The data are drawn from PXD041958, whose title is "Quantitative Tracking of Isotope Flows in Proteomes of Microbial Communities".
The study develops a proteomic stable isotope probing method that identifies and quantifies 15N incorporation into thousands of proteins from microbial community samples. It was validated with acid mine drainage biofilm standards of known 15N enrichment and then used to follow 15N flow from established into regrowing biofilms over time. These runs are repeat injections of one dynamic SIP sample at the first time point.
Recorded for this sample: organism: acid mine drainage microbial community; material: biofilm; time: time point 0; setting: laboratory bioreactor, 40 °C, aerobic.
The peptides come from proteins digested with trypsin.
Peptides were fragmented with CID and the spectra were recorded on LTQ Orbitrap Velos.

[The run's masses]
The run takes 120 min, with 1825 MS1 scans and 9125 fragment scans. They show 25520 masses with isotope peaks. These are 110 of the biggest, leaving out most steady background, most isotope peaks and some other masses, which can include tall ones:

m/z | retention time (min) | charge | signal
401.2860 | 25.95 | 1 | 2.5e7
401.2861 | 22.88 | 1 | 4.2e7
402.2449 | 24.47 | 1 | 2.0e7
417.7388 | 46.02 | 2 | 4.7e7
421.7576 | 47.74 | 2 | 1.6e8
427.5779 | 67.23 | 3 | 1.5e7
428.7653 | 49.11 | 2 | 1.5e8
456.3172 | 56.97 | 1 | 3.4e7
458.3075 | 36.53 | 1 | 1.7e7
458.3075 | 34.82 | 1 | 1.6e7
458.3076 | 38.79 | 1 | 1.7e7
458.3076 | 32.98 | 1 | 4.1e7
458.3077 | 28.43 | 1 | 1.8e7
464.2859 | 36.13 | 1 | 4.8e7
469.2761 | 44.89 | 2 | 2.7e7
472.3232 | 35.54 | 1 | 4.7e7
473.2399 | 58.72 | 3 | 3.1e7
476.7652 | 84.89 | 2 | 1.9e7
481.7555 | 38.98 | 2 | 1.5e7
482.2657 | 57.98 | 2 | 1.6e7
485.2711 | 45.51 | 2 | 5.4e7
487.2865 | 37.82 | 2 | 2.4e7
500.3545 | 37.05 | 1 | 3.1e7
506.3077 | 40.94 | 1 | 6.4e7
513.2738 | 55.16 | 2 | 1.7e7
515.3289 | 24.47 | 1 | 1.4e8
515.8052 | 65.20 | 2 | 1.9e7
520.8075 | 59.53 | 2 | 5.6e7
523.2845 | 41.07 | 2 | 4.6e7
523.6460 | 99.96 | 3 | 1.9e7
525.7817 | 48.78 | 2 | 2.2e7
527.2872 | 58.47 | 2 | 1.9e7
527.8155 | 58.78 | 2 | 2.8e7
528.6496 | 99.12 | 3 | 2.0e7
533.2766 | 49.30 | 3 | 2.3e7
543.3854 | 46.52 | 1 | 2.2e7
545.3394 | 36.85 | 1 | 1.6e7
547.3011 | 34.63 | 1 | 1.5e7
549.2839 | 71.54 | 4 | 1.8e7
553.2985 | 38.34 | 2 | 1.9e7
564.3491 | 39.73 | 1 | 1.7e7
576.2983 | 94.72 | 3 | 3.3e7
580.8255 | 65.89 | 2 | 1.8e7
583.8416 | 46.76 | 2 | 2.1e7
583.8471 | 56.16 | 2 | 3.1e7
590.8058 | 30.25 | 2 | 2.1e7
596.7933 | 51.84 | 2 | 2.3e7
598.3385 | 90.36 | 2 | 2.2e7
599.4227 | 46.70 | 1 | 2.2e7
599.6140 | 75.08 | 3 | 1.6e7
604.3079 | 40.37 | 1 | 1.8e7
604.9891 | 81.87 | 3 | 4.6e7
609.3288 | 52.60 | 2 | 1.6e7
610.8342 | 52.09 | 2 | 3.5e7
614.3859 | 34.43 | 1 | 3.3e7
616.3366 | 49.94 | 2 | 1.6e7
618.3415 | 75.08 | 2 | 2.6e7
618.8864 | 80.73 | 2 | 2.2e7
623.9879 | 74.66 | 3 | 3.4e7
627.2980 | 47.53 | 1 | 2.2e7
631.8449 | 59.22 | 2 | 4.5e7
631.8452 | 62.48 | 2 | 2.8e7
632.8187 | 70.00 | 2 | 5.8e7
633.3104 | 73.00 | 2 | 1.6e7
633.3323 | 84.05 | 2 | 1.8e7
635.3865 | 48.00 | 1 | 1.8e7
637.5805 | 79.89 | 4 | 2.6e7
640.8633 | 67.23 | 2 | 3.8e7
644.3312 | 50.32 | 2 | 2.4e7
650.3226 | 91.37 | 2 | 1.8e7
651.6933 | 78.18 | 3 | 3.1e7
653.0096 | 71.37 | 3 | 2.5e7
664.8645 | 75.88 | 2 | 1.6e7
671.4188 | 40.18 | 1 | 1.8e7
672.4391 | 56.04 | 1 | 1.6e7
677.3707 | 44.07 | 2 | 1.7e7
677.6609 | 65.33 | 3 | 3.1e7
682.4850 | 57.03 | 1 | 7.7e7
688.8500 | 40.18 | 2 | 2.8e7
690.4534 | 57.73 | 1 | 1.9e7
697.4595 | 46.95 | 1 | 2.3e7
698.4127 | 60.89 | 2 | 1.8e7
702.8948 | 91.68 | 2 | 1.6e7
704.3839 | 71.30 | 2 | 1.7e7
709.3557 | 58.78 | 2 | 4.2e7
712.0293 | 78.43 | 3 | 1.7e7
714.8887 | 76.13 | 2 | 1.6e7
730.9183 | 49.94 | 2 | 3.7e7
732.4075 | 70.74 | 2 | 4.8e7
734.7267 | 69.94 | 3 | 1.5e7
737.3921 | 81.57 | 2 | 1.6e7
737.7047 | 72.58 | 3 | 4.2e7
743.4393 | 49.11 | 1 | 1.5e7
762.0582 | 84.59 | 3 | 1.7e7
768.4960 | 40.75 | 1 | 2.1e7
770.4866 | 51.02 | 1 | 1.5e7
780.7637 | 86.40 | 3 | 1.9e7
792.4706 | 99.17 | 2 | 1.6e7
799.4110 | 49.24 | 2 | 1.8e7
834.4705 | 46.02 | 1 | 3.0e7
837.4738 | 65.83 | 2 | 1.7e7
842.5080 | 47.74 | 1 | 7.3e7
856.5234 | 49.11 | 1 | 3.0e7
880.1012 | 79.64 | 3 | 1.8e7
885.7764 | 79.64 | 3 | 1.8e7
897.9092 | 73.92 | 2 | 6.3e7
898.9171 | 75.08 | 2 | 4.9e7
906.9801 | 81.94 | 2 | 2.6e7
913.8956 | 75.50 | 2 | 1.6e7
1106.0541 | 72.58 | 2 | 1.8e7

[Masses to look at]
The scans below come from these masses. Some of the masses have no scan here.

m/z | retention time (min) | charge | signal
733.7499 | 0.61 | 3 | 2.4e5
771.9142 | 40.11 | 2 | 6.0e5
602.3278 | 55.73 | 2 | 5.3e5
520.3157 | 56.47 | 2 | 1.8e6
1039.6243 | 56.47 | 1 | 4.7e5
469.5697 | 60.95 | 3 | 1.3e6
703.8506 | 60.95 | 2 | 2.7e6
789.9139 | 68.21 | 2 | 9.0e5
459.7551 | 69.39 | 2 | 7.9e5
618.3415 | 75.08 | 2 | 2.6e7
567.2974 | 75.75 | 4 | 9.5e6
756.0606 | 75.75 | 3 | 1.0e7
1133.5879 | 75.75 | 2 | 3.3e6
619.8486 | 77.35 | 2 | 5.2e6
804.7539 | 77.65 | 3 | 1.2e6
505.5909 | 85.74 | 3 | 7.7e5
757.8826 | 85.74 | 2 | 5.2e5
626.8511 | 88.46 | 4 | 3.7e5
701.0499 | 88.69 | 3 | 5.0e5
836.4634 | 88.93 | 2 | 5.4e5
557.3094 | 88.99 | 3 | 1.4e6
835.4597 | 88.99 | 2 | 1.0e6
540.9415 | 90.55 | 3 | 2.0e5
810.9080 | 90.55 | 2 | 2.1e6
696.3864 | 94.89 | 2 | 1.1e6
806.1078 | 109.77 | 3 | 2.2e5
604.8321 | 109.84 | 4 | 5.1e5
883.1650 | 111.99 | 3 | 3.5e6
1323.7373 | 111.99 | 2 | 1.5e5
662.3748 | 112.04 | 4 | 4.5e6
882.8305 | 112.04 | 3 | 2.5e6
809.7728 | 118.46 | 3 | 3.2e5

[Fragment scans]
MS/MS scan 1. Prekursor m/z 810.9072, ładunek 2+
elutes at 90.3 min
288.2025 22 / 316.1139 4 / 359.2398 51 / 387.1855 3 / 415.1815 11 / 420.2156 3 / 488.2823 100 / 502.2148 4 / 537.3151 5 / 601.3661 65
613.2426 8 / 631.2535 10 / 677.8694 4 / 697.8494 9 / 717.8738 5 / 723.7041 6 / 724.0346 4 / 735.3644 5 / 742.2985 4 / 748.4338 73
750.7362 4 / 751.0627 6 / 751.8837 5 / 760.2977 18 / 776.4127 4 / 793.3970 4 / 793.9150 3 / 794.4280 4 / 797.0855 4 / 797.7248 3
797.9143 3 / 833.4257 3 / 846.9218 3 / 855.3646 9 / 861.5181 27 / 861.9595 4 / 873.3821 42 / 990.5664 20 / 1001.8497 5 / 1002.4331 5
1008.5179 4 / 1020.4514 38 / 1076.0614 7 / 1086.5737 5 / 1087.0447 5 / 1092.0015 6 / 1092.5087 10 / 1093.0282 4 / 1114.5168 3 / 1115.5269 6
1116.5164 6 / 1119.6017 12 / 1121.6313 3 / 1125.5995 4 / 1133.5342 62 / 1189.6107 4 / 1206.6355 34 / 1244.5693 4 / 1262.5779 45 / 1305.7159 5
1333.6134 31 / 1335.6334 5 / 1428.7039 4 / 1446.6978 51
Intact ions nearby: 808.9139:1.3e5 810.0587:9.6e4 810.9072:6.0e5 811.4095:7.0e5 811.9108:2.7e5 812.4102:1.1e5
Peak labels:
288.2025 y2
359.2398 y3
488.2823 y4
601.3661 y5
748.4338 y6
861.5181 y7
990.5664 y8
1119.6017 y9
1206.6355 y10
717.8738 y12²⁺
316.1139 b3
415.1815 b4
502.2148 b5
631.2535 b6
760.2977 b7
873.3821 b8
1020.4514 b9
1133.5342 b10
1262.5779 b11
1333.6134 b12
1446.6978 b13
1189.6107 y10-NH3
613.2426 b6-H2O
855.3646 b8-H2O
1002.4331 b9-H2O
1115.5269 b10-H2O
1244.5693 b11-H2O
387.1855 a4
Best candidate: ADEVSEELFLEAIR
Confidence: 99%

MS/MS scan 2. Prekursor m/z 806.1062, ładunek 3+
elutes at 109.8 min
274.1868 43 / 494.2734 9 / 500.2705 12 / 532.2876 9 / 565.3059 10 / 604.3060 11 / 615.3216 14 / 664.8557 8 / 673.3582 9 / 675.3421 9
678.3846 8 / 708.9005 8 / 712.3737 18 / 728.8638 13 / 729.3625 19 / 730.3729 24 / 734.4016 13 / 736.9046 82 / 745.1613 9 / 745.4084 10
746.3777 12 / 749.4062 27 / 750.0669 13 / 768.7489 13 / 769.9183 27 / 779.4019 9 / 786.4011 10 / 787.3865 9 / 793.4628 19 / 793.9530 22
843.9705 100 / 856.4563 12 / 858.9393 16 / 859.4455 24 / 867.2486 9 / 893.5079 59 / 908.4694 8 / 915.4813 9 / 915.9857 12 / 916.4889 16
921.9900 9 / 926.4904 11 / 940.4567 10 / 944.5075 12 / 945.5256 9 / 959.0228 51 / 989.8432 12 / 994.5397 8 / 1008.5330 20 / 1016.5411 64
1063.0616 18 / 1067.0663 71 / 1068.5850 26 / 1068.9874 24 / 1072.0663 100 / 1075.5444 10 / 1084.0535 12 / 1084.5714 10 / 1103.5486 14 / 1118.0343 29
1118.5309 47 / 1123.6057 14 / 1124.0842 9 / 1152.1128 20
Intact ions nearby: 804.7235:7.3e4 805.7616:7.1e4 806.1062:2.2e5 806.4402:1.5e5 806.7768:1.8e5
Peak labels:
274.1868 y2
736.9046 y14²⁺
843.9705 y16²⁺
893.5079 y17²⁺
959.0228 y18²⁺
1016.5411 y19²⁺
1067.0663 y20²⁺
1123.6057 y21²⁺
749.4062 y21³⁺
1152.1128 y22²⁺
500.2705 b5
730.3729 b7
944.5075 b9
921.9900 b18²⁺
1072.0663 b21²⁺
712.3737 b7-H2O
926.4904 b9-H2O
1063.0616 b21-H2O²⁺
Best candidate: IGLTDMVTLGEVVSDAIKGKDVR
Confidence: 99%

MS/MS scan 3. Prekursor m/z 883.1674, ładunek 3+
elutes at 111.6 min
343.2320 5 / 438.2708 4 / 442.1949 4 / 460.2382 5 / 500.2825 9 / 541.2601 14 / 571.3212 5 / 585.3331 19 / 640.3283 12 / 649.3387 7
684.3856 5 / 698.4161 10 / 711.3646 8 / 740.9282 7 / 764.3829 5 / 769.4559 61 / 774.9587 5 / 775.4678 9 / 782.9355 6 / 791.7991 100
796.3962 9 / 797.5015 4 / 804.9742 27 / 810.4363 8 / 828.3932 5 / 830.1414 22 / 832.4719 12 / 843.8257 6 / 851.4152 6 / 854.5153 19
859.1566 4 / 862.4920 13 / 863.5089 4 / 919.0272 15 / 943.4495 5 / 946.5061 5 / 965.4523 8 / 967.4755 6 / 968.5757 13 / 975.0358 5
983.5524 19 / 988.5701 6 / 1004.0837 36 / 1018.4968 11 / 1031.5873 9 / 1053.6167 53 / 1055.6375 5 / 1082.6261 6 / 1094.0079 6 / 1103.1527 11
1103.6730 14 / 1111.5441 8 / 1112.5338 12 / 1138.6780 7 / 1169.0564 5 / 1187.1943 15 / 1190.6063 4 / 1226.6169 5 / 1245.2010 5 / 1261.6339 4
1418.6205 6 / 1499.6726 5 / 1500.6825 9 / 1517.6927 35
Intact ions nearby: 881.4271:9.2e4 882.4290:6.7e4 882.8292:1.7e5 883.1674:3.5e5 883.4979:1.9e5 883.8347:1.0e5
Peak labels:
585.3331 y5
698.4161 y6
797.5015 y7
854.5153 y8
983.5524 y9
1082.6261 y10
684.3856 y12²⁺
740.9282 y13²⁺
804.9742 y14²⁺
862.4920 y15²⁺
919.0272 y16²⁺
968.5757 y17²⁺
1004.0837 y18²⁺
1053.6167 y19²⁺
1103.1527 y20²⁺
1138.6780 y21²⁺
1187.1943 y22²⁺
791.7991 y22³⁺
830.1414 y23³⁺
859.1566 y24³⁺
442.1949 b5
541.2601 b6
640.3283 b7
711.3646 b8
810.4363 b9
782.9355 b15²⁺
832.4719 b16²⁺
975.0358 b19²⁺
1031.5873 b20²⁺
438.2708 internal PAVVA
Best candidate: ASDPAVVAVLDKLREVEGVIPALER picked at isotope +1
Confidence: 99%

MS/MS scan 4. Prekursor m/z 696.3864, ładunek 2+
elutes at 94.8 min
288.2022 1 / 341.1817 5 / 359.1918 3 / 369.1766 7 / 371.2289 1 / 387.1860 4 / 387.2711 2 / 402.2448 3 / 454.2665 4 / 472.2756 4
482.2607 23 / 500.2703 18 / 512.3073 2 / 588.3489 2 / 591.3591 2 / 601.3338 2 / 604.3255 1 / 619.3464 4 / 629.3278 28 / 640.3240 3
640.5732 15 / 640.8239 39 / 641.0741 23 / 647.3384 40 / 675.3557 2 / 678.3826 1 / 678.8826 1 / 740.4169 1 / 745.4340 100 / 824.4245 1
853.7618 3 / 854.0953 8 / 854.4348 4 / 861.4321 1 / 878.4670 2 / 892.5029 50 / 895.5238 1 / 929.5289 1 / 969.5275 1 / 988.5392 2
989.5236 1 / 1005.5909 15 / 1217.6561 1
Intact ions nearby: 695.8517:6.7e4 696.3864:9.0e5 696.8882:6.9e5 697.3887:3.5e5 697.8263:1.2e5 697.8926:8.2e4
Peak labels:
288.2022 y2
387.2711 y3
591.3591 y5
745.4340 y7
892.5029 y8
1005.5909 y9
588.3489 y11²⁺
387.1860 b4
500.2703 b5
647.3384 b6
1217.6561 b12
369.1766 b4-H2O
482.2607 b5-H2O
629.3278 b6-H2O
359.1918 a4
472.2756 a5
619.3464 a6
371.2289 internal SGLL
Best candidate: Q[Deamidated]SGLLFPGGFVLR
Confidence: 98%

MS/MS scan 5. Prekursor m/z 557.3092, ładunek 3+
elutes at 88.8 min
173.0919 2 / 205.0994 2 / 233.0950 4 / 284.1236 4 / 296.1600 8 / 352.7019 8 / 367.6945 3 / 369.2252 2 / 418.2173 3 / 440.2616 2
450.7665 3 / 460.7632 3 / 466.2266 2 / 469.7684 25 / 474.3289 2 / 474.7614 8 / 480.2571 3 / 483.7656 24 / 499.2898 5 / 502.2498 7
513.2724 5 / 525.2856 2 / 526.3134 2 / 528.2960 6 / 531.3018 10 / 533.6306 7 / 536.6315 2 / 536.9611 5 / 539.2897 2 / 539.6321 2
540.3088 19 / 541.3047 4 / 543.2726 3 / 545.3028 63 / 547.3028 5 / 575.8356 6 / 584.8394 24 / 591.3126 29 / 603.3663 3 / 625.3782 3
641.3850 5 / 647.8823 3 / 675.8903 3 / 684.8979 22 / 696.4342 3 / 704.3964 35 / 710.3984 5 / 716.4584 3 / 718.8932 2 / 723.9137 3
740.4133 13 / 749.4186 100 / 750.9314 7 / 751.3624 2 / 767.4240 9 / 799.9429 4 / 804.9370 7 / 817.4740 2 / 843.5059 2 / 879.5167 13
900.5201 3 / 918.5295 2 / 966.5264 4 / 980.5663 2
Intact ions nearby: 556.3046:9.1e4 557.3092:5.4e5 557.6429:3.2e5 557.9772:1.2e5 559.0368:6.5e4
Peak labels:
591.3126 y5
296.1600 y5²⁺
704.3964 y6
352.7019 y6²⁺
817.4740 y7
918.5295 y8
528.2960 y9²⁺
584.8394 y10²⁺
641.3850 y11²⁺
684.8979 y12²⁺
749.4186 y13²⁺
799.9429 y14²⁺
533.6306 y14³⁺
173.0919 b2
502.2498 b5
966.5264 b9
483.7656 b9²⁺
540.3088 b10²⁺
900.5201 y8-H2O
450.7665 y8-H2O²⁺
575.8356 y10-H2O²⁺
675.8903 y12-H2O²⁺
740.4133 y13-H2O²⁺
284.1236 b3-H2O
367.6945 b7-H2O²⁺
418.2173 b8-H2O²⁺
474.7614 b9-H2O²⁺
531.3018 b10-H2O²⁺
Best candidate: ATESLLHTILPFAEK
Confidence: 99%

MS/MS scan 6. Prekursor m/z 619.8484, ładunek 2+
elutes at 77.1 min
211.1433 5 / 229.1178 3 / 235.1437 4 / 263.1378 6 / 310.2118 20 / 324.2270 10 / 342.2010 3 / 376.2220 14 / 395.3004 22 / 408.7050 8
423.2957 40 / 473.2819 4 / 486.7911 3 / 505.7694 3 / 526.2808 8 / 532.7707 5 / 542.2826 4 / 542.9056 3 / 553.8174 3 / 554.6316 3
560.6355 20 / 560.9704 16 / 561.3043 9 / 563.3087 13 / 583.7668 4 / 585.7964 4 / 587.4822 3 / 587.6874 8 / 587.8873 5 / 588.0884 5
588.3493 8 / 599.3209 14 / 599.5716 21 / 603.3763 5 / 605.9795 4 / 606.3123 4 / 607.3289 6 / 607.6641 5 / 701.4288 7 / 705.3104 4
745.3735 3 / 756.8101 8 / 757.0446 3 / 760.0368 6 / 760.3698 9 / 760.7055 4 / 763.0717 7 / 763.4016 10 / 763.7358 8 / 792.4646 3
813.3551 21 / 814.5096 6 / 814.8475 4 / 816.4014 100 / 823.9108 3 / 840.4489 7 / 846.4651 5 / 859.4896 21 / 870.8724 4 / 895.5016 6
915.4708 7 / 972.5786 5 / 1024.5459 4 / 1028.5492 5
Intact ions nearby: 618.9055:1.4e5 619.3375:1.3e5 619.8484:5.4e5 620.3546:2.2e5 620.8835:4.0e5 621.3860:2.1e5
Peak labels:
473.2819 y4
816.4014 y7
408.7050 y7²⁺
915.4708 y8
1028.5492 y9
563.3087 y10²⁺
211.1433 b2
324.2270 b3
423.2957 b4
505.7694 y9-H2O²⁺
395.3004 a4
310.2118 internal PLV
Best candidate: LPLVPMDLANR
Confidence: 99%

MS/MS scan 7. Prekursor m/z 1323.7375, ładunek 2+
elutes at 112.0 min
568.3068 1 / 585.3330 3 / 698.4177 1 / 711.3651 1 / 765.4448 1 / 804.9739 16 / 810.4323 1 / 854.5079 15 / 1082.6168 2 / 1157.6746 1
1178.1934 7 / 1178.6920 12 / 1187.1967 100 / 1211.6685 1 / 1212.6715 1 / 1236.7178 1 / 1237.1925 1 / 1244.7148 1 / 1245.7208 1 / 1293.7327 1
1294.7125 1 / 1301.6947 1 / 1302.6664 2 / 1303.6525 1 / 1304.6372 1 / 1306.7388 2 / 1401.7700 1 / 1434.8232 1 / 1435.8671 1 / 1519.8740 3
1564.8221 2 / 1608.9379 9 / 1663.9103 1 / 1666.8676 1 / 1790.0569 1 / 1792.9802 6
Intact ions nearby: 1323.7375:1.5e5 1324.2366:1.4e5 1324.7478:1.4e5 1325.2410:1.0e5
Peak labels:
585.3330 y5
698.4177 y6
854.5079 y8
1082.6168 y10
1211.6685 y11
1608.9379 y14
804.9739 y14²⁺
1187.1967 y22²⁺
1244.7148 y23²⁺
711.3651 b8
810.4323 b9
1792.9802 b17
568.3068 y5-NH3
1178.1934 y22-H2O²⁺
1178.6920 y22-H2O²⁺+i
1212.6715 y11+i
Best candidate: ASDPAVVAVLDKLREVEGVIPALER
Confidence: 90%

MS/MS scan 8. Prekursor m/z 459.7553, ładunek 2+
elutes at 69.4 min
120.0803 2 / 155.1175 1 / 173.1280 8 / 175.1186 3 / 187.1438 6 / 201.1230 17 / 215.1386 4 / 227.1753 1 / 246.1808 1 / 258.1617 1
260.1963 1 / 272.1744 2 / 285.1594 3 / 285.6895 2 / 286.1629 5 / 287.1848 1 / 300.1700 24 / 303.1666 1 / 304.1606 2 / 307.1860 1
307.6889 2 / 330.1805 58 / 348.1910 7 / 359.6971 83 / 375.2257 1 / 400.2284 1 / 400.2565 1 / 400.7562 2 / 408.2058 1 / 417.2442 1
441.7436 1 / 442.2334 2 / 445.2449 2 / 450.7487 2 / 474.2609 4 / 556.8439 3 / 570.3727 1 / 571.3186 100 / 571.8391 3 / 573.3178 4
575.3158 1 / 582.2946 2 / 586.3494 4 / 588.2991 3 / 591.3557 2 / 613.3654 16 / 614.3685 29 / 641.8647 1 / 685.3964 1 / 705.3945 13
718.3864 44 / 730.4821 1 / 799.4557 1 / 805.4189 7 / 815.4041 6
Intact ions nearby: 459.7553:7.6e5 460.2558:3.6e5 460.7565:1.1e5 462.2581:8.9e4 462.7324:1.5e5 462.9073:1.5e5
Peak labels:
175.1186 y1
304.1606 y2
417.2442 y3
474.2609 y4
571.3186 y5
286.1629 y5²⁺
718.3864 y6
359.6971 y6²⁺
805.4189 y7
201.1230 b2
348.1910 b3
445.2449 b4
330.1805 b3-H2O
173.1280 a2
450.7487 p-H2O²⁺
120.0803 imm F
Best candidate: LSFPGLER
Confidence: 99%

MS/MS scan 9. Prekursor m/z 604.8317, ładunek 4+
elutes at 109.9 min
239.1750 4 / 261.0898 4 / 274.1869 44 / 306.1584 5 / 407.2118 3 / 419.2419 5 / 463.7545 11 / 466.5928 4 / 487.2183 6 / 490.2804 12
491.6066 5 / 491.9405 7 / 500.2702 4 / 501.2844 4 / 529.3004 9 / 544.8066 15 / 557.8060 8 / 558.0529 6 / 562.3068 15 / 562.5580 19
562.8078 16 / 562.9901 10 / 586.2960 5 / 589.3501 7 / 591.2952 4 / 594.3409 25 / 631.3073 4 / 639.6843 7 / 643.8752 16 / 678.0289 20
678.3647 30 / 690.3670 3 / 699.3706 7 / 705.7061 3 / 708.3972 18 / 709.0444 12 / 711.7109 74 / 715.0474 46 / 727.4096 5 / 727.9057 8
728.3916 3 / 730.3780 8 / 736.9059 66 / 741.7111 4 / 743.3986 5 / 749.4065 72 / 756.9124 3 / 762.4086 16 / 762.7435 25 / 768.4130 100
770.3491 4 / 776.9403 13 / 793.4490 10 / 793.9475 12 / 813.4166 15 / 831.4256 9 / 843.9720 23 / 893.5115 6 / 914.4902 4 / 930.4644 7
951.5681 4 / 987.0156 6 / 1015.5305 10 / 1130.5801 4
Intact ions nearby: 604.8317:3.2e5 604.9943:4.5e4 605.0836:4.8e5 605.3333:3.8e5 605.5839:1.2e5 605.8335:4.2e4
The same neutral mass as scan 2, at another charge and at about the same time. Shared peaks include that scan's b5, b7, y2, y14²⁺, y16²⁺, y17²⁺ and y21³⁺.
Peak labels:
274.1869 y2
501.2844 y9²⁺
544.8066 y10²⁺
594.3409 y11²⁺
643.8752 y12²⁺
708.3972 y13²⁺
736.9059 y14²⁺
491.6066 y14³⁺
793.4490 y15²⁺
529.3004 y15³⁺
843.9720 y16²⁺
893.5115 y17²⁺
639.6843 y18³⁺
678.0289 y19³⁺
711.7109 y20³⁺
749.4065 y21³⁺
562.3068 y21⁴⁺
768.4130 y22³⁺
500.2702 b5
631.3073 b6
730.3780 b7
831.4256 b8
1130.5801 b11
715.0474 b21³⁺
727.9057 y14-H2O²⁺
728.3916 y14-NH3²⁺
813.4166 b8-H2O
491.9405 y14³⁺+i
562.5580 y21⁴⁺+i
562.8078 y21⁴⁺+2i
678.3647 y19³⁺+i
793.9475 y15²⁺+i
Best candidate: IGLTDMVTLGEVVSDAIKGKDVR
Confidence: 99%

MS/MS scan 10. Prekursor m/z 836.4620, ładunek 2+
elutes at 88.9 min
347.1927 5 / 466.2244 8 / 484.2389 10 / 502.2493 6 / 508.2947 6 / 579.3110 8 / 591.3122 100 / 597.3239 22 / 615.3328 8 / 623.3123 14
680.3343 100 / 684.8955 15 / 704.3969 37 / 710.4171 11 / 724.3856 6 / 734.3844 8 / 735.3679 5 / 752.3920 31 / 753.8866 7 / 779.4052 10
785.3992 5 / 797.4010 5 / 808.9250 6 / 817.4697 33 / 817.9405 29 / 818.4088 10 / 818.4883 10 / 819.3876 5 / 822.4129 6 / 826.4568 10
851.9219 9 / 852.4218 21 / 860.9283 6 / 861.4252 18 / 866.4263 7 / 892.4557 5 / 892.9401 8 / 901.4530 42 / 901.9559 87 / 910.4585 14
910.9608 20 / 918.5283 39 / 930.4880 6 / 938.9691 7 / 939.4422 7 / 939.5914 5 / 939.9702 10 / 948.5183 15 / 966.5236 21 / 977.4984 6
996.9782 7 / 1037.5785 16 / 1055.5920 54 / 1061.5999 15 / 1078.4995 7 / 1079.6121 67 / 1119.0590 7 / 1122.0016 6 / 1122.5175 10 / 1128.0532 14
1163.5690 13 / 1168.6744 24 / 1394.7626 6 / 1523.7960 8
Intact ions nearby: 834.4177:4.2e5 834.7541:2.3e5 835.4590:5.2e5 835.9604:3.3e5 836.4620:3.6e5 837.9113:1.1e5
Peak labels:
347.1927 y3
591.3122 y5
704.3969 y6
918.5283 y8
1055.5920 y9
1168.6744 y10
684.8955 y12²⁺
502.2493 b5
615.3328 b6
752.3920 b7
966.5236 b9
1079.6121 b10
1394.7626 b13
1523.7960 b14
1037.5785 y9-H2O
484.2389 b5-H2O
597.3239 b6-H2O
734.3844 b7-H2O
948.5183 b9-H2O
1061.5999 b10-H2O
826.4568 p-H2O²⁺
Best candidate: ATESLLHTILPFAEK picked at isotope +2
Confidence: 99%

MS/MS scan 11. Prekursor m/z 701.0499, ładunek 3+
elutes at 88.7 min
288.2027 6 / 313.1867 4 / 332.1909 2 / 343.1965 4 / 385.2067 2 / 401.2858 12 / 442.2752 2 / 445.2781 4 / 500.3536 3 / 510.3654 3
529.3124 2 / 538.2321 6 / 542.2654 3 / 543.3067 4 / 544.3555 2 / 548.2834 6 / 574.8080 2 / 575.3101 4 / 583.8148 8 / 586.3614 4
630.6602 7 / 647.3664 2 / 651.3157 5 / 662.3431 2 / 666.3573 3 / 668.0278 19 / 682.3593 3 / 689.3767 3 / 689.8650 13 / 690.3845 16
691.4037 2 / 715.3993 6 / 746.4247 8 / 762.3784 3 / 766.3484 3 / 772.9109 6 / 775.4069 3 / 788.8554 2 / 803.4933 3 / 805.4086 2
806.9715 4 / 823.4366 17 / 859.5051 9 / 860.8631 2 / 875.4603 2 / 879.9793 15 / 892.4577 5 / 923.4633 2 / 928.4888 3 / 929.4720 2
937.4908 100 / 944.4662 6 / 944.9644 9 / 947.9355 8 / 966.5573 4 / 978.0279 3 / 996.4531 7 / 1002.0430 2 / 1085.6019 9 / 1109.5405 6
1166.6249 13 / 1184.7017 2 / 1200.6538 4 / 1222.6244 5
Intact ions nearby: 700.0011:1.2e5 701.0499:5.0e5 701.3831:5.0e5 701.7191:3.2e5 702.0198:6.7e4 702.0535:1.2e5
Peak labels:
586.3614 y10²⁺
715.3993 y12²⁺
772.9109 y13²⁺
823.4366 y14²⁺
879.9793 y15²⁺
937.4908 y16²⁺
668.0278 y17³⁺
343.1965 b3
978.0279 b17²⁺
928.4888 y16-H2O²⁺
Best candidate: VKDLTDEEIASLRELIEK
Confidence: 90%

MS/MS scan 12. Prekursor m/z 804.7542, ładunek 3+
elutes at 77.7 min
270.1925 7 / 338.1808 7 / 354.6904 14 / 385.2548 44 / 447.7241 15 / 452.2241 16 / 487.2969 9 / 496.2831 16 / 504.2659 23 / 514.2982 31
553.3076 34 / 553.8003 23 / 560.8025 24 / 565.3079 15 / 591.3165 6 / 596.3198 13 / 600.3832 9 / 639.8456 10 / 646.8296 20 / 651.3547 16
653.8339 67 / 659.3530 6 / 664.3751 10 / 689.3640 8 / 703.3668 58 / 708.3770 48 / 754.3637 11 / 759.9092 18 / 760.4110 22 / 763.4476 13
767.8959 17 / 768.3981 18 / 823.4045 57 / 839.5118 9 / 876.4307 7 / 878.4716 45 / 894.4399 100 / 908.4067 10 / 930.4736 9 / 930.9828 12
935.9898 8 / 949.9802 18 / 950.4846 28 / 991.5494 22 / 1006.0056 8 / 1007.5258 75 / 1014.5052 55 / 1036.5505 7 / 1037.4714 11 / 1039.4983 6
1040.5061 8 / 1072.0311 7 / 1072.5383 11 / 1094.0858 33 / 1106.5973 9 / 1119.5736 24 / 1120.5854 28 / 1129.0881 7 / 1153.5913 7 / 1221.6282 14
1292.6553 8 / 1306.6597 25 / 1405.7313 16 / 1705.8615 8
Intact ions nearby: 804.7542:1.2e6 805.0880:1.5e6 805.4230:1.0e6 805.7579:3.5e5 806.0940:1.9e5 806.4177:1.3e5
Peak labels:
385.2548 y3
514.2982 y4
651.3547 y5
708.3770 y6
354.6904 y6²⁺
823.4045 y7
894.4399 y8
447.7241 y8²⁺
1007.5258 y9
504.2659 y9²⁺
1106.5973 y10
553.8003 y10²⁺
1221.6282 y11
1292.6553 y12
646.8296 y12²⁺
767.8959 y14²⁺
930.4736 y17²⁺
1072.0311 y20²⁺
270.1925 b2
553.3076 b5
763.4476 b7
878.4716 b8
991.5494 b9
496.2831 b9²⁺
560.8025 b10²⁺
596.3198 b11²⁺
1306.6597 b12
653.8339 b12²⁺
1405.7313 b13
703.3668 b13²⁺
759.9092 b14²⁺
949.9802 b18²⁺
1014.5052 b19²⁺
1119.5736 b21²⁺
876.4307 y8-H2O
760.4110 b14²⁺+i
768.3981 y14²⁺+i
930.9828 y17²⁺+i
950.4846 b18²⁺+i
1072.5383 y20²⁺+i
Best candidate: RIPGEPLDIEADVIADGHEPLR
Confidence: 99%

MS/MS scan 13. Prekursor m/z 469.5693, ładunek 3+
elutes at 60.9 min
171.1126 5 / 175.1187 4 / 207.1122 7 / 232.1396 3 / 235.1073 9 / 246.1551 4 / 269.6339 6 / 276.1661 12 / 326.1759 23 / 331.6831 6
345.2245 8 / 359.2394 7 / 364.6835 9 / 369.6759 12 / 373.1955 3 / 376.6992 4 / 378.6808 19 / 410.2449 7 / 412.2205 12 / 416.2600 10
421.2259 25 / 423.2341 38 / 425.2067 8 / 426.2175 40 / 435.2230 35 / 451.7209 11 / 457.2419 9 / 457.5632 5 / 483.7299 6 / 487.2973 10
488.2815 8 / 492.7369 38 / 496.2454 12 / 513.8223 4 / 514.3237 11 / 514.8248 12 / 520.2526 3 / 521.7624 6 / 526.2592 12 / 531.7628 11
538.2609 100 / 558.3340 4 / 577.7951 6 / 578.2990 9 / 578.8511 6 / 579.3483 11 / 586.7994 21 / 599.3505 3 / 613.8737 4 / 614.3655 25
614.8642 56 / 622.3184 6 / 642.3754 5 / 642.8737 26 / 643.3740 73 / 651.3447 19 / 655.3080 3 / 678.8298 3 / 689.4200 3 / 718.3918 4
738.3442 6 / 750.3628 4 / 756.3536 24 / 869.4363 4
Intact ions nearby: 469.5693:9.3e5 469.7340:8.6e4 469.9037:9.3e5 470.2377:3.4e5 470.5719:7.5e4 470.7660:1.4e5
Peak labels:
175.1187 y1
276.1661 y2
423.2341 y3
538.2609 y4
269.6339 y4²⁺
651.3447 y5
326.1759 y5²⁺
376.6992 y6²⁺
586.7994 y9²⁺
622.3184 y10²⁺
235.1073 b2
655.3080 b5
756.3536 b6
378.6808 b6²⁺
869.4363 b7
435.2230 b7²⁺
492.7369 b8²⁺
520.2526 y4-H2O
577.7951 y9-H2O²⁺
738.3442 b6-H2O
369.6759 b6-H2O²⁺
426.2175 b7-H2O²⁺
483.7299 b8-H2O²⁺
207.1122 a2
Best candidate: YAKEYTLDFTR
Confidence: 99%

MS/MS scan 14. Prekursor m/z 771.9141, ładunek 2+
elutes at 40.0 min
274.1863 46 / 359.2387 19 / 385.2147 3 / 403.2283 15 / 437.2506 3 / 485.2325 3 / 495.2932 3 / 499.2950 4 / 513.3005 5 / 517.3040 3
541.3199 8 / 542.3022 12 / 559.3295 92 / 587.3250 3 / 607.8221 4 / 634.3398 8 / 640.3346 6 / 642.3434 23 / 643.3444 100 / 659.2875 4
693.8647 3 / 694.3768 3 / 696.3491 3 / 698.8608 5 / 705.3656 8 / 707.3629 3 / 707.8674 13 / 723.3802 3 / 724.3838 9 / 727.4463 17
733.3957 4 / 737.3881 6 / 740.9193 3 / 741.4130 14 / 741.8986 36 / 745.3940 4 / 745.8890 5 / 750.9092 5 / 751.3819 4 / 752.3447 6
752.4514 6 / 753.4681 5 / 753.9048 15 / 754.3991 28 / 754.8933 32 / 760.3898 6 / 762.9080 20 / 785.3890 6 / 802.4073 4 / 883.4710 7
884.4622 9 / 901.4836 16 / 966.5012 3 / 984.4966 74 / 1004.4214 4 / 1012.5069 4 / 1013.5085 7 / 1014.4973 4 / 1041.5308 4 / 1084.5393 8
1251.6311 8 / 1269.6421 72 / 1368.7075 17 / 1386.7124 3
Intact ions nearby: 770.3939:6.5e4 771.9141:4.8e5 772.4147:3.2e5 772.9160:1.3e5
Peak labels:
274.1863 y2
403.2283 y3
559.3295 y4
745.3940 y6
802.4073 y7
901.4836 y8
607.8221 y11²⁺
643.3444 y12²⁺
707.8674 y13²⁺
513.3005 b5
642.3434 b6
741.4130 b7
984.4966 b10
1269.6421 b12
1368.7075 b13
385.2147 y3-H2O
541.3199 y4-H2O
542.3022 y4-NH3
785.3890 y7-NH3
883.4710 y8-H2O
884.4622 y8-NH3
1012.5069 y9-H2O
1013.5085 y9-NH3
1084.5393 y10-NH3
634.3398 y12-H2O²⁺
698.8608 y13-H2O²⁺
495.2932 b5-H2O
724.3838 b7-NH3
1251.6311 b12-H2O
762.9080 p-H2O²⁺
Best candidate: KEAIAEVGADREVR
Confidence: 99%

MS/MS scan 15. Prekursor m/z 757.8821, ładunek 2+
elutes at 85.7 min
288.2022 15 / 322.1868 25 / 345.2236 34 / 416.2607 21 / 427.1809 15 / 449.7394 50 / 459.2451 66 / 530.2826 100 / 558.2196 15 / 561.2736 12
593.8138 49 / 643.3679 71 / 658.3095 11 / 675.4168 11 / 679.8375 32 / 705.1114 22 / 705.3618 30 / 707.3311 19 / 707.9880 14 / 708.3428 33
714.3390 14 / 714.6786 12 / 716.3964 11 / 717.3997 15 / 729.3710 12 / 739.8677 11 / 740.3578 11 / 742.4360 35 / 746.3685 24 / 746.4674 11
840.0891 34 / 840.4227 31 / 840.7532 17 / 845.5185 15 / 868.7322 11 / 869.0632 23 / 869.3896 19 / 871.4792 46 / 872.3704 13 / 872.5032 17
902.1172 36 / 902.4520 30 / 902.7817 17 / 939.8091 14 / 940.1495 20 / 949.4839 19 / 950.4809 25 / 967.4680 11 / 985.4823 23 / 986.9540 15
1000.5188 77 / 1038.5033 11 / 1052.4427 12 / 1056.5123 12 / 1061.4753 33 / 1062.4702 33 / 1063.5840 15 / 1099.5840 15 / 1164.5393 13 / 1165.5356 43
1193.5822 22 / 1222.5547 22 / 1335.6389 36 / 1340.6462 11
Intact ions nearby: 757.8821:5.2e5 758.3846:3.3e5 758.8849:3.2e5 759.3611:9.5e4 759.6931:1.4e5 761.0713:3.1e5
Peak labels:
322.1868 y2
459.2451 y3
530.2826 y4
643.3679 y5
742.4360 y6
871.4792 y7
1000.5188 y8
1099.5840 y9
593.8138 y10²⁺
679.8375 y12²⁺
708.3428 y13²⁺
985.4823 b10
1056.5123 b11
1193.5822 b12
1340.6462 b13
967.4680 b10-H2O
1038.5033 b11-H2O
Best candidate: VGGDSVEEVLAHFR
Confidence: 99%

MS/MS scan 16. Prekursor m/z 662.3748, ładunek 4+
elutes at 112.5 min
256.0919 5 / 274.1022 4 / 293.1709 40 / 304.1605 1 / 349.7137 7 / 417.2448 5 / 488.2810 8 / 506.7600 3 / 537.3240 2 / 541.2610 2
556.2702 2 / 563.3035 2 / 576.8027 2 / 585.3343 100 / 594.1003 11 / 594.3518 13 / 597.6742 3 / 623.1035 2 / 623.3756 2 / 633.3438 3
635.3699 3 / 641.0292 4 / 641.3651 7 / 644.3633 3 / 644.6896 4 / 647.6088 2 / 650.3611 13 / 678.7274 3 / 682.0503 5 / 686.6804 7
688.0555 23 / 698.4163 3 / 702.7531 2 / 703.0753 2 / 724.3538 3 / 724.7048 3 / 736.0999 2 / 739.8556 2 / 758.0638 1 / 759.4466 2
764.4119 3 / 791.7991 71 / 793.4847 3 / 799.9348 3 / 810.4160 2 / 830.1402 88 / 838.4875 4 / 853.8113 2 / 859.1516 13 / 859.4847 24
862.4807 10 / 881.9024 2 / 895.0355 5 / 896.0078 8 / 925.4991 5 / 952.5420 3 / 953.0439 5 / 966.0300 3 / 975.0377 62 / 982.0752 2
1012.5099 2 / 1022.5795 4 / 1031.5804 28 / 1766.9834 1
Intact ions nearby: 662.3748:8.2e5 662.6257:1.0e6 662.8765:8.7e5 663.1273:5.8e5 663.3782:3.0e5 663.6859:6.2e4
Peak labels:
304.1605 y2
417.2448 y3
488.2810 y4
585.3343 y5
293.1709 y5²⁺
698.4163 y6
349.7137 y6²⁺
862.4807 y15²⁺
702.7531 y19³⁺
759.4466 y21³⁺
791.7991 y22³⁺
594.1003 y22⁴⁺
830.1402 y23³⁺
859.1516 y24³⁺
274.1022 b3
541.2610 b6
925.4991 b18²⁺
975.0377 b19²⁺
650.3611 b19³⁺
1031.5804 b20²⁺
688.0555 b20³⁺
256.0919 b3-H2O
966.0300 b19-H2O²⁺
1022.5795 b20-H2O²⁺
594.3518 y22⁴⁺+i
859.4847 y24³⁺+i
Best candidate: ASDPAVVAVLDKLREVEGVIPALER
Confidence: 99%

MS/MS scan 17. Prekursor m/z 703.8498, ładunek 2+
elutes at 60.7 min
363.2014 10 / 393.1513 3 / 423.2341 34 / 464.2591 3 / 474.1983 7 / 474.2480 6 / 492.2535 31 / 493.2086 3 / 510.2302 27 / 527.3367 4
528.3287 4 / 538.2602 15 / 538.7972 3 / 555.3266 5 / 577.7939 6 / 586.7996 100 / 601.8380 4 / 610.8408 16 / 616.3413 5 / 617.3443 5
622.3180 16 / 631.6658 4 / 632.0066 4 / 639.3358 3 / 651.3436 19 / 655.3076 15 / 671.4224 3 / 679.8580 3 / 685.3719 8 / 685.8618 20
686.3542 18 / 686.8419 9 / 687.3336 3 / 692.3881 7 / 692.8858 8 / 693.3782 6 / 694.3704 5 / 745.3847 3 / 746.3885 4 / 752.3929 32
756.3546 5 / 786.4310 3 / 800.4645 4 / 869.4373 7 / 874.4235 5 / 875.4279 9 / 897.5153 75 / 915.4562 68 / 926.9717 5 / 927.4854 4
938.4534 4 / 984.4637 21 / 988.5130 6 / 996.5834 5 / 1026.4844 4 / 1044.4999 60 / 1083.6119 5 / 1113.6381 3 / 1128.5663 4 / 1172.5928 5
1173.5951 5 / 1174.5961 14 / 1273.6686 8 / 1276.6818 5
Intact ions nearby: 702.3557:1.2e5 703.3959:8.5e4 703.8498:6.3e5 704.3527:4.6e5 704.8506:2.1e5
The same neutral mass as scan 13, at another charge and at about the same time. The peaks in common include scan 13's b5, b6, b7, y3, y4, y5, y9²⁺ and y10²⁺.
Peak labels:
423.2341 y3
538.2602 y4
651.3436 y5
752.3929 y6
915.4562 y7
1044.4999 y8
1172.5928 y9
586.7996 y9²⁺
622.3180 y10²⁺
363.2014 b3
655.3076 b5
756.3546 b6
869.4373 b7
984.4637 b8
1026.4844 y8-H2O
577.7939 y9-H2O²⁺
1173.5951 y9+i
Best candidate: YAKEYTLDFTR
Confidence: 99%

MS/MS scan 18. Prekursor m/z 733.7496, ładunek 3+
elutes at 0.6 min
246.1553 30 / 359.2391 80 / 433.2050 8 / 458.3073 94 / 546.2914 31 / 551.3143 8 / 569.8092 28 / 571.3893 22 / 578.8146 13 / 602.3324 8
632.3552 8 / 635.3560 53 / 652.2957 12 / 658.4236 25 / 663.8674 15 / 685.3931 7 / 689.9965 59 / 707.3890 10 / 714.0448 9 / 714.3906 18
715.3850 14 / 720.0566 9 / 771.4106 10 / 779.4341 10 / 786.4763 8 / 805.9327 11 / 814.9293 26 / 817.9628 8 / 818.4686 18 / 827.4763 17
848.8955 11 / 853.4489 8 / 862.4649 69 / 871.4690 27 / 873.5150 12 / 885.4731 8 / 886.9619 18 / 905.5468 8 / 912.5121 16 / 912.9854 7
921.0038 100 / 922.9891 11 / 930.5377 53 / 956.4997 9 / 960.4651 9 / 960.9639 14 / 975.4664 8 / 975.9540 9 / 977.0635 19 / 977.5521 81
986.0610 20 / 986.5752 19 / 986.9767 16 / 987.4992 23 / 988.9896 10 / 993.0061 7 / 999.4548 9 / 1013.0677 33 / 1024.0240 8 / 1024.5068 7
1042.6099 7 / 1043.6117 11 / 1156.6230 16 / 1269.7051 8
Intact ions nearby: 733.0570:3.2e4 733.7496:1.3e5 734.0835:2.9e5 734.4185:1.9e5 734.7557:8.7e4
Peak labels:
246.1553 y2
359.2391 y3
458.3073 y4
571.3893 y5
658.4236 y6
786.4763 y7
873.5150 y8
930.5377 y9
1043.6117 y10
827.4763 y16²⁺
986.0610 y19²⁺
433.2050 b4
546.2914 b5
885.4731 b8
956.4997 b9
1156.6230 b11
1269.7051 b12
912.5121 y9-H2O
818.4686 y16-H2O²⁺
977.0635 y19-H2O²⁺
977.5521 y19-NH3²⁺
Best candidate: VEGFLPEIASLLGSQSLVIAR
Confidence: 99%

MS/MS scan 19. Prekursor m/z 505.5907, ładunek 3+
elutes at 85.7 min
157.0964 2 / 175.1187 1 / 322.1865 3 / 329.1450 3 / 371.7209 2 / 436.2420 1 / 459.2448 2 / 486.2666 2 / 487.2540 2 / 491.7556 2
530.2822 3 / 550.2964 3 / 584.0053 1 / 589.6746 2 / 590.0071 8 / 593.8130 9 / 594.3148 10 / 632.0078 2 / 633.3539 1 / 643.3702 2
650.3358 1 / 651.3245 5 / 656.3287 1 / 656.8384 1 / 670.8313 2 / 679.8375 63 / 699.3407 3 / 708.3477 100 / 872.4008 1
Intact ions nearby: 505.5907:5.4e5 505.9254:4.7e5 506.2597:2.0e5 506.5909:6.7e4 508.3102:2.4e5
The same neutral mass as scan 15, at another charge and at about the same time. Recurring here: scan 15's y2, y3, y4, y5, y10²⁺, y12²⁺ and y13²⁺.
Peak labels:
175.1187 y1
322.1865 y2
459.2448 y3
530.2822 y4
643.3702 y5
371.7209 y6²⁺
436.2420 y7²⁺
550.2964 y9²⁺
593.8130 y10²⁺
651.3245 y11²⁺
679.8375 y12²⁺
708.3477 y13²⁺
157.0964 b2
329.1450 b4
872.4008 b9
670.8313 b13²⁺
491.7556 y8-H2O²⁺
699.3407 y13-H2O²⁺
594.3148 y10²⁺+i
Best candidate: VGGDSVEEVLAHFR
Confidence: 99%

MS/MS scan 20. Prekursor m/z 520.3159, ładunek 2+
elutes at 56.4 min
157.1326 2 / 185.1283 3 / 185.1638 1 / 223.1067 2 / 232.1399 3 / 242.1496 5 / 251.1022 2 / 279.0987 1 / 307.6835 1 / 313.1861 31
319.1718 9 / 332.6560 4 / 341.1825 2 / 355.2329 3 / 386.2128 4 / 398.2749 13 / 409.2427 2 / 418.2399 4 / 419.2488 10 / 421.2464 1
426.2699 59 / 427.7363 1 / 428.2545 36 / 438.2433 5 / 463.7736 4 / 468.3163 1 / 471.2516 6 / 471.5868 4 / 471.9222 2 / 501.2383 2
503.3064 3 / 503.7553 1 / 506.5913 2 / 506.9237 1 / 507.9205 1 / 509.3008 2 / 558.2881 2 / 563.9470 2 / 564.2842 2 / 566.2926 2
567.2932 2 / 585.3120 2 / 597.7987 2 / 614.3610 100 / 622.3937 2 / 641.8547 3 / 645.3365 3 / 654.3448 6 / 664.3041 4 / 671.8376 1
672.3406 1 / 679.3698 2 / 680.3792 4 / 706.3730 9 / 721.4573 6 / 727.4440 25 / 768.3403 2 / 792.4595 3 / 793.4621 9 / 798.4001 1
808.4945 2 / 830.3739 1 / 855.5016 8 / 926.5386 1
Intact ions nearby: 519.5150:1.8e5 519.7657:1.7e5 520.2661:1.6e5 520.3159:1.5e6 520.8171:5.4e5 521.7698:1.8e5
Peak labels:
232.1399 y2
319.1718 y3
418.2399 y4
614.3610 y6
307.6835 y6²⁺
727.4440 y7
855.5016 y8
428.2545 y8²⁺
926.5386 y9
463.7736 y9²⁺
185.1283 b2
313.1861 b3
426.2699 b4
622.3937 b6
721.4573 b7
808.4945 b8
419.2488 y8-H2O²⁺
409.2427 b4-NH3
157.1326 a2
398.2749 a4
242.1496 internal QL
Best candidate: IAQLPVVSGR
Confidence: 99%

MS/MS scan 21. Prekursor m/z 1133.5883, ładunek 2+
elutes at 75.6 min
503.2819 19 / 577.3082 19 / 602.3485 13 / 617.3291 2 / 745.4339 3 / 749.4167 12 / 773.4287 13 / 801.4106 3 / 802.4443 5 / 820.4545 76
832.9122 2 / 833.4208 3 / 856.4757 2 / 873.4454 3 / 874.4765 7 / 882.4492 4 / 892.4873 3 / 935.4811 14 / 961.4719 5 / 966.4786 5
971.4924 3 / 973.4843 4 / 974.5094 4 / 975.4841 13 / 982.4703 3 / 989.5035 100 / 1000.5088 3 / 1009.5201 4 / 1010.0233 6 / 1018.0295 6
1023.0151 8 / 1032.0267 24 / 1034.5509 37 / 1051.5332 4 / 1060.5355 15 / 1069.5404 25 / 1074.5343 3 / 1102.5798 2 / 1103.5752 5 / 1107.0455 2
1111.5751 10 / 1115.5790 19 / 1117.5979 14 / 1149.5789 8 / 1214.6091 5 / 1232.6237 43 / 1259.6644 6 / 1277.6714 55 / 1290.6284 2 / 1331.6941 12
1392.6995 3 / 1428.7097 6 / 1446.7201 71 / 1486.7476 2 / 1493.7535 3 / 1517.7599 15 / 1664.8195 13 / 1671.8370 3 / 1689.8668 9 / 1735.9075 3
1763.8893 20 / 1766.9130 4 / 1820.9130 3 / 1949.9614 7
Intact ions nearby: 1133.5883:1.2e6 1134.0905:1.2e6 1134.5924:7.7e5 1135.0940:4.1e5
Peak labels:
503.2819 y5
602.3485 y6
749.4167 y7
820.4545 y8
935.4811 y9
1034.5509 y10
1149.5789 y11
1277.6714 y12
1392.6995 y13
1493.7535 y14
1689.8668 y16
1009.5201 y19²⁺
577.3082 b5
773.4287 b7
874.4765 b8
989.5035 b9
1117.5979 b10
1232.6237 b11
1331.6941 b12
1446.7201 b13
1517.7599 b14
1664.8195 b15
832.9122 b15²⁺
1763.8893 b16
882.4492 b16²⁺
1820.9130 b17
1949.9614 b18
975.4841 b18²⁺
1032.0267 b19²⁺
1060.5355 b20²⁺
802.4443 y8-H2O
1259.6644 y12-H2O
971.4924 b9-H2O
1214.6091 b11-H2O
1428.7097 b13-H2O
873.4454 b16-H2O²⁺
966.4786 b18-H2O²⁺
1023.0151 b19-H2O²⁺
1051.5332 b20-H2O²⁺
745.4339 a7
1735.9075 a16
833.4208 b15²⁺+i
1010.0233 y19²⁺+i
Best candidate: FTATRPVTDKDVDAFVGELGK
Confidence: 99%

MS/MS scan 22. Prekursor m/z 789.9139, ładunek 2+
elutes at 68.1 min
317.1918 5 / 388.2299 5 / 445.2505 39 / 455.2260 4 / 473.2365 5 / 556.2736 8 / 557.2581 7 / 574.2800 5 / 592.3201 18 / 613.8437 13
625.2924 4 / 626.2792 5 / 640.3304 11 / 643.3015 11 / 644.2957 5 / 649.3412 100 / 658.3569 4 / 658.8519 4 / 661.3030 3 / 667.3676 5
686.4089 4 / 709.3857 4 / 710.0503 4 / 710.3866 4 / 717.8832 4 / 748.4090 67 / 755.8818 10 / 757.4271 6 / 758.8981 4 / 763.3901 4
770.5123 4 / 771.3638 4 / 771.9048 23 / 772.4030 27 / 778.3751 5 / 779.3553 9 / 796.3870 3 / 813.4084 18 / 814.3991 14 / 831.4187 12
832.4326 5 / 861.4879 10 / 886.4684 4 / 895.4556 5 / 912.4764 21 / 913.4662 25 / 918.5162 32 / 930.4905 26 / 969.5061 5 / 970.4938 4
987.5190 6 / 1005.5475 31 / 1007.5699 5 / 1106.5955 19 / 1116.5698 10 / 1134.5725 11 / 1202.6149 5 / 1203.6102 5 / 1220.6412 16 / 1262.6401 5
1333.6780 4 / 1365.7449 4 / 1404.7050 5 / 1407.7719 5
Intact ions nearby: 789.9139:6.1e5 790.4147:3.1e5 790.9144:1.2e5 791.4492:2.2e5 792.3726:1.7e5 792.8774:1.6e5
Peak labels:
317.1918 y3
388.2299 y4
445.2505 y5
592.3201 y6
649.3412 y7
748.4090 y8
861.4879 y9
918.5162 y10
1005.5475 y11
1106.5955 y12
1220.6412 y13
667.3676 y14²⁺
717.8832 y15²⁺
473.2365 b5
574.2800 b6
661.3030 b7
831.4187 b9
930.4905 b10
987.5190 b11
1134.5725 b12
1262.6401 b14
1333.6780 b15
1404.7050 b16
1202.6149 y13-H2O
1203.6102 y13-NH3
658.3569 y14-H2O²⁺
658.8519 y14-NH3²⁺
709.3857 y15-NH3²⁺
455.2260 b5-H2O
556.2736 b6-H2O
557.2581 b6-NH3
643.3015 b7-H2O
644.2957 b7-NH3
813.4084 b9-H2O
814.3991 b9-NH3
912.4764 b10-H2O
913.4662 b10-NH3
969.5061 b11-H2O
970.4938 b11-NH3
1116.5698 b12-H2O
Best candidate: SGTLNTSGIVGFGAAAR
Confidence: 99%

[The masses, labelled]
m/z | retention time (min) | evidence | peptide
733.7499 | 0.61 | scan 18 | VEGFLPEIASLLGSQSLVIAR
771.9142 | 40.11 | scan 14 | KEAIAEVGADREVR
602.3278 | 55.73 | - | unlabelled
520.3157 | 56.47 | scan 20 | IAQLPVVSGR
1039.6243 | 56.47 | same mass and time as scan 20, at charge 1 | IAQLPVVSGR
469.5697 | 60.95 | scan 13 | YAKEYTLDFTR
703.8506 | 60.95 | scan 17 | YAKEYTLDFTR
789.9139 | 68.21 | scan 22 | SGTLNTSGIVGFGAAAR
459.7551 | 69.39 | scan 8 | LSFPGLER
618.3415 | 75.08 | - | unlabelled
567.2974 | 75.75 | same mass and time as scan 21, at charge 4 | FTATRPVTDKDVDAFVGELGK
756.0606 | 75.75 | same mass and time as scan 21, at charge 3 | FTATRPVTDKDVDAFVGELGK
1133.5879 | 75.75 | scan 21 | FTATRPVTDKDVDAFVGELGK
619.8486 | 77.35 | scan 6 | LPLVPMDLANR
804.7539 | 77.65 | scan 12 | RIPGEPLDIEADVIADGHEPLR
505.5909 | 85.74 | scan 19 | VGGDSVEEVLAHFR
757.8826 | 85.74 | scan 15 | VGGDSVEEVLAHFR
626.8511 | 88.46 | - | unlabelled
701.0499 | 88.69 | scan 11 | VKDLTDEEIASLRELIEK
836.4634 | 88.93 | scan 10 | ATESLLHTILPFAEK picked at isotope +2
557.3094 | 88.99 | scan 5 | ATESLLHTILPFAEK
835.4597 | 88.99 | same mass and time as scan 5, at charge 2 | ATESLLHTILPFAEK
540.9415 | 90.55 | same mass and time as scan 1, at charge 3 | ADEVSEELFLEAIR
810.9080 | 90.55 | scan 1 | ADEVSEELFLEAIR
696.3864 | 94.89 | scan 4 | Q[Deamidated]SGLLFPGGFVLR
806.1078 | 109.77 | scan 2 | IGLTDMVTLGEVVSDAIKGKDVR
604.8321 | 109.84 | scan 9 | IGLTDMVTLGEVVSDAIKGKDVR
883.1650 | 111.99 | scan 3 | ASDPAVVAVLDKLREVEGVIPALER picked at isotope +1
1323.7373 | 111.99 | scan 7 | ASDPAVVAVLDKLREVEGVIPALER
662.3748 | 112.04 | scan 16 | ASDPAVVAVLDKLREVEGVIPALER
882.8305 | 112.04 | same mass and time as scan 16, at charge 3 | ASDPAVVAVLDKLREVEGVIPALER
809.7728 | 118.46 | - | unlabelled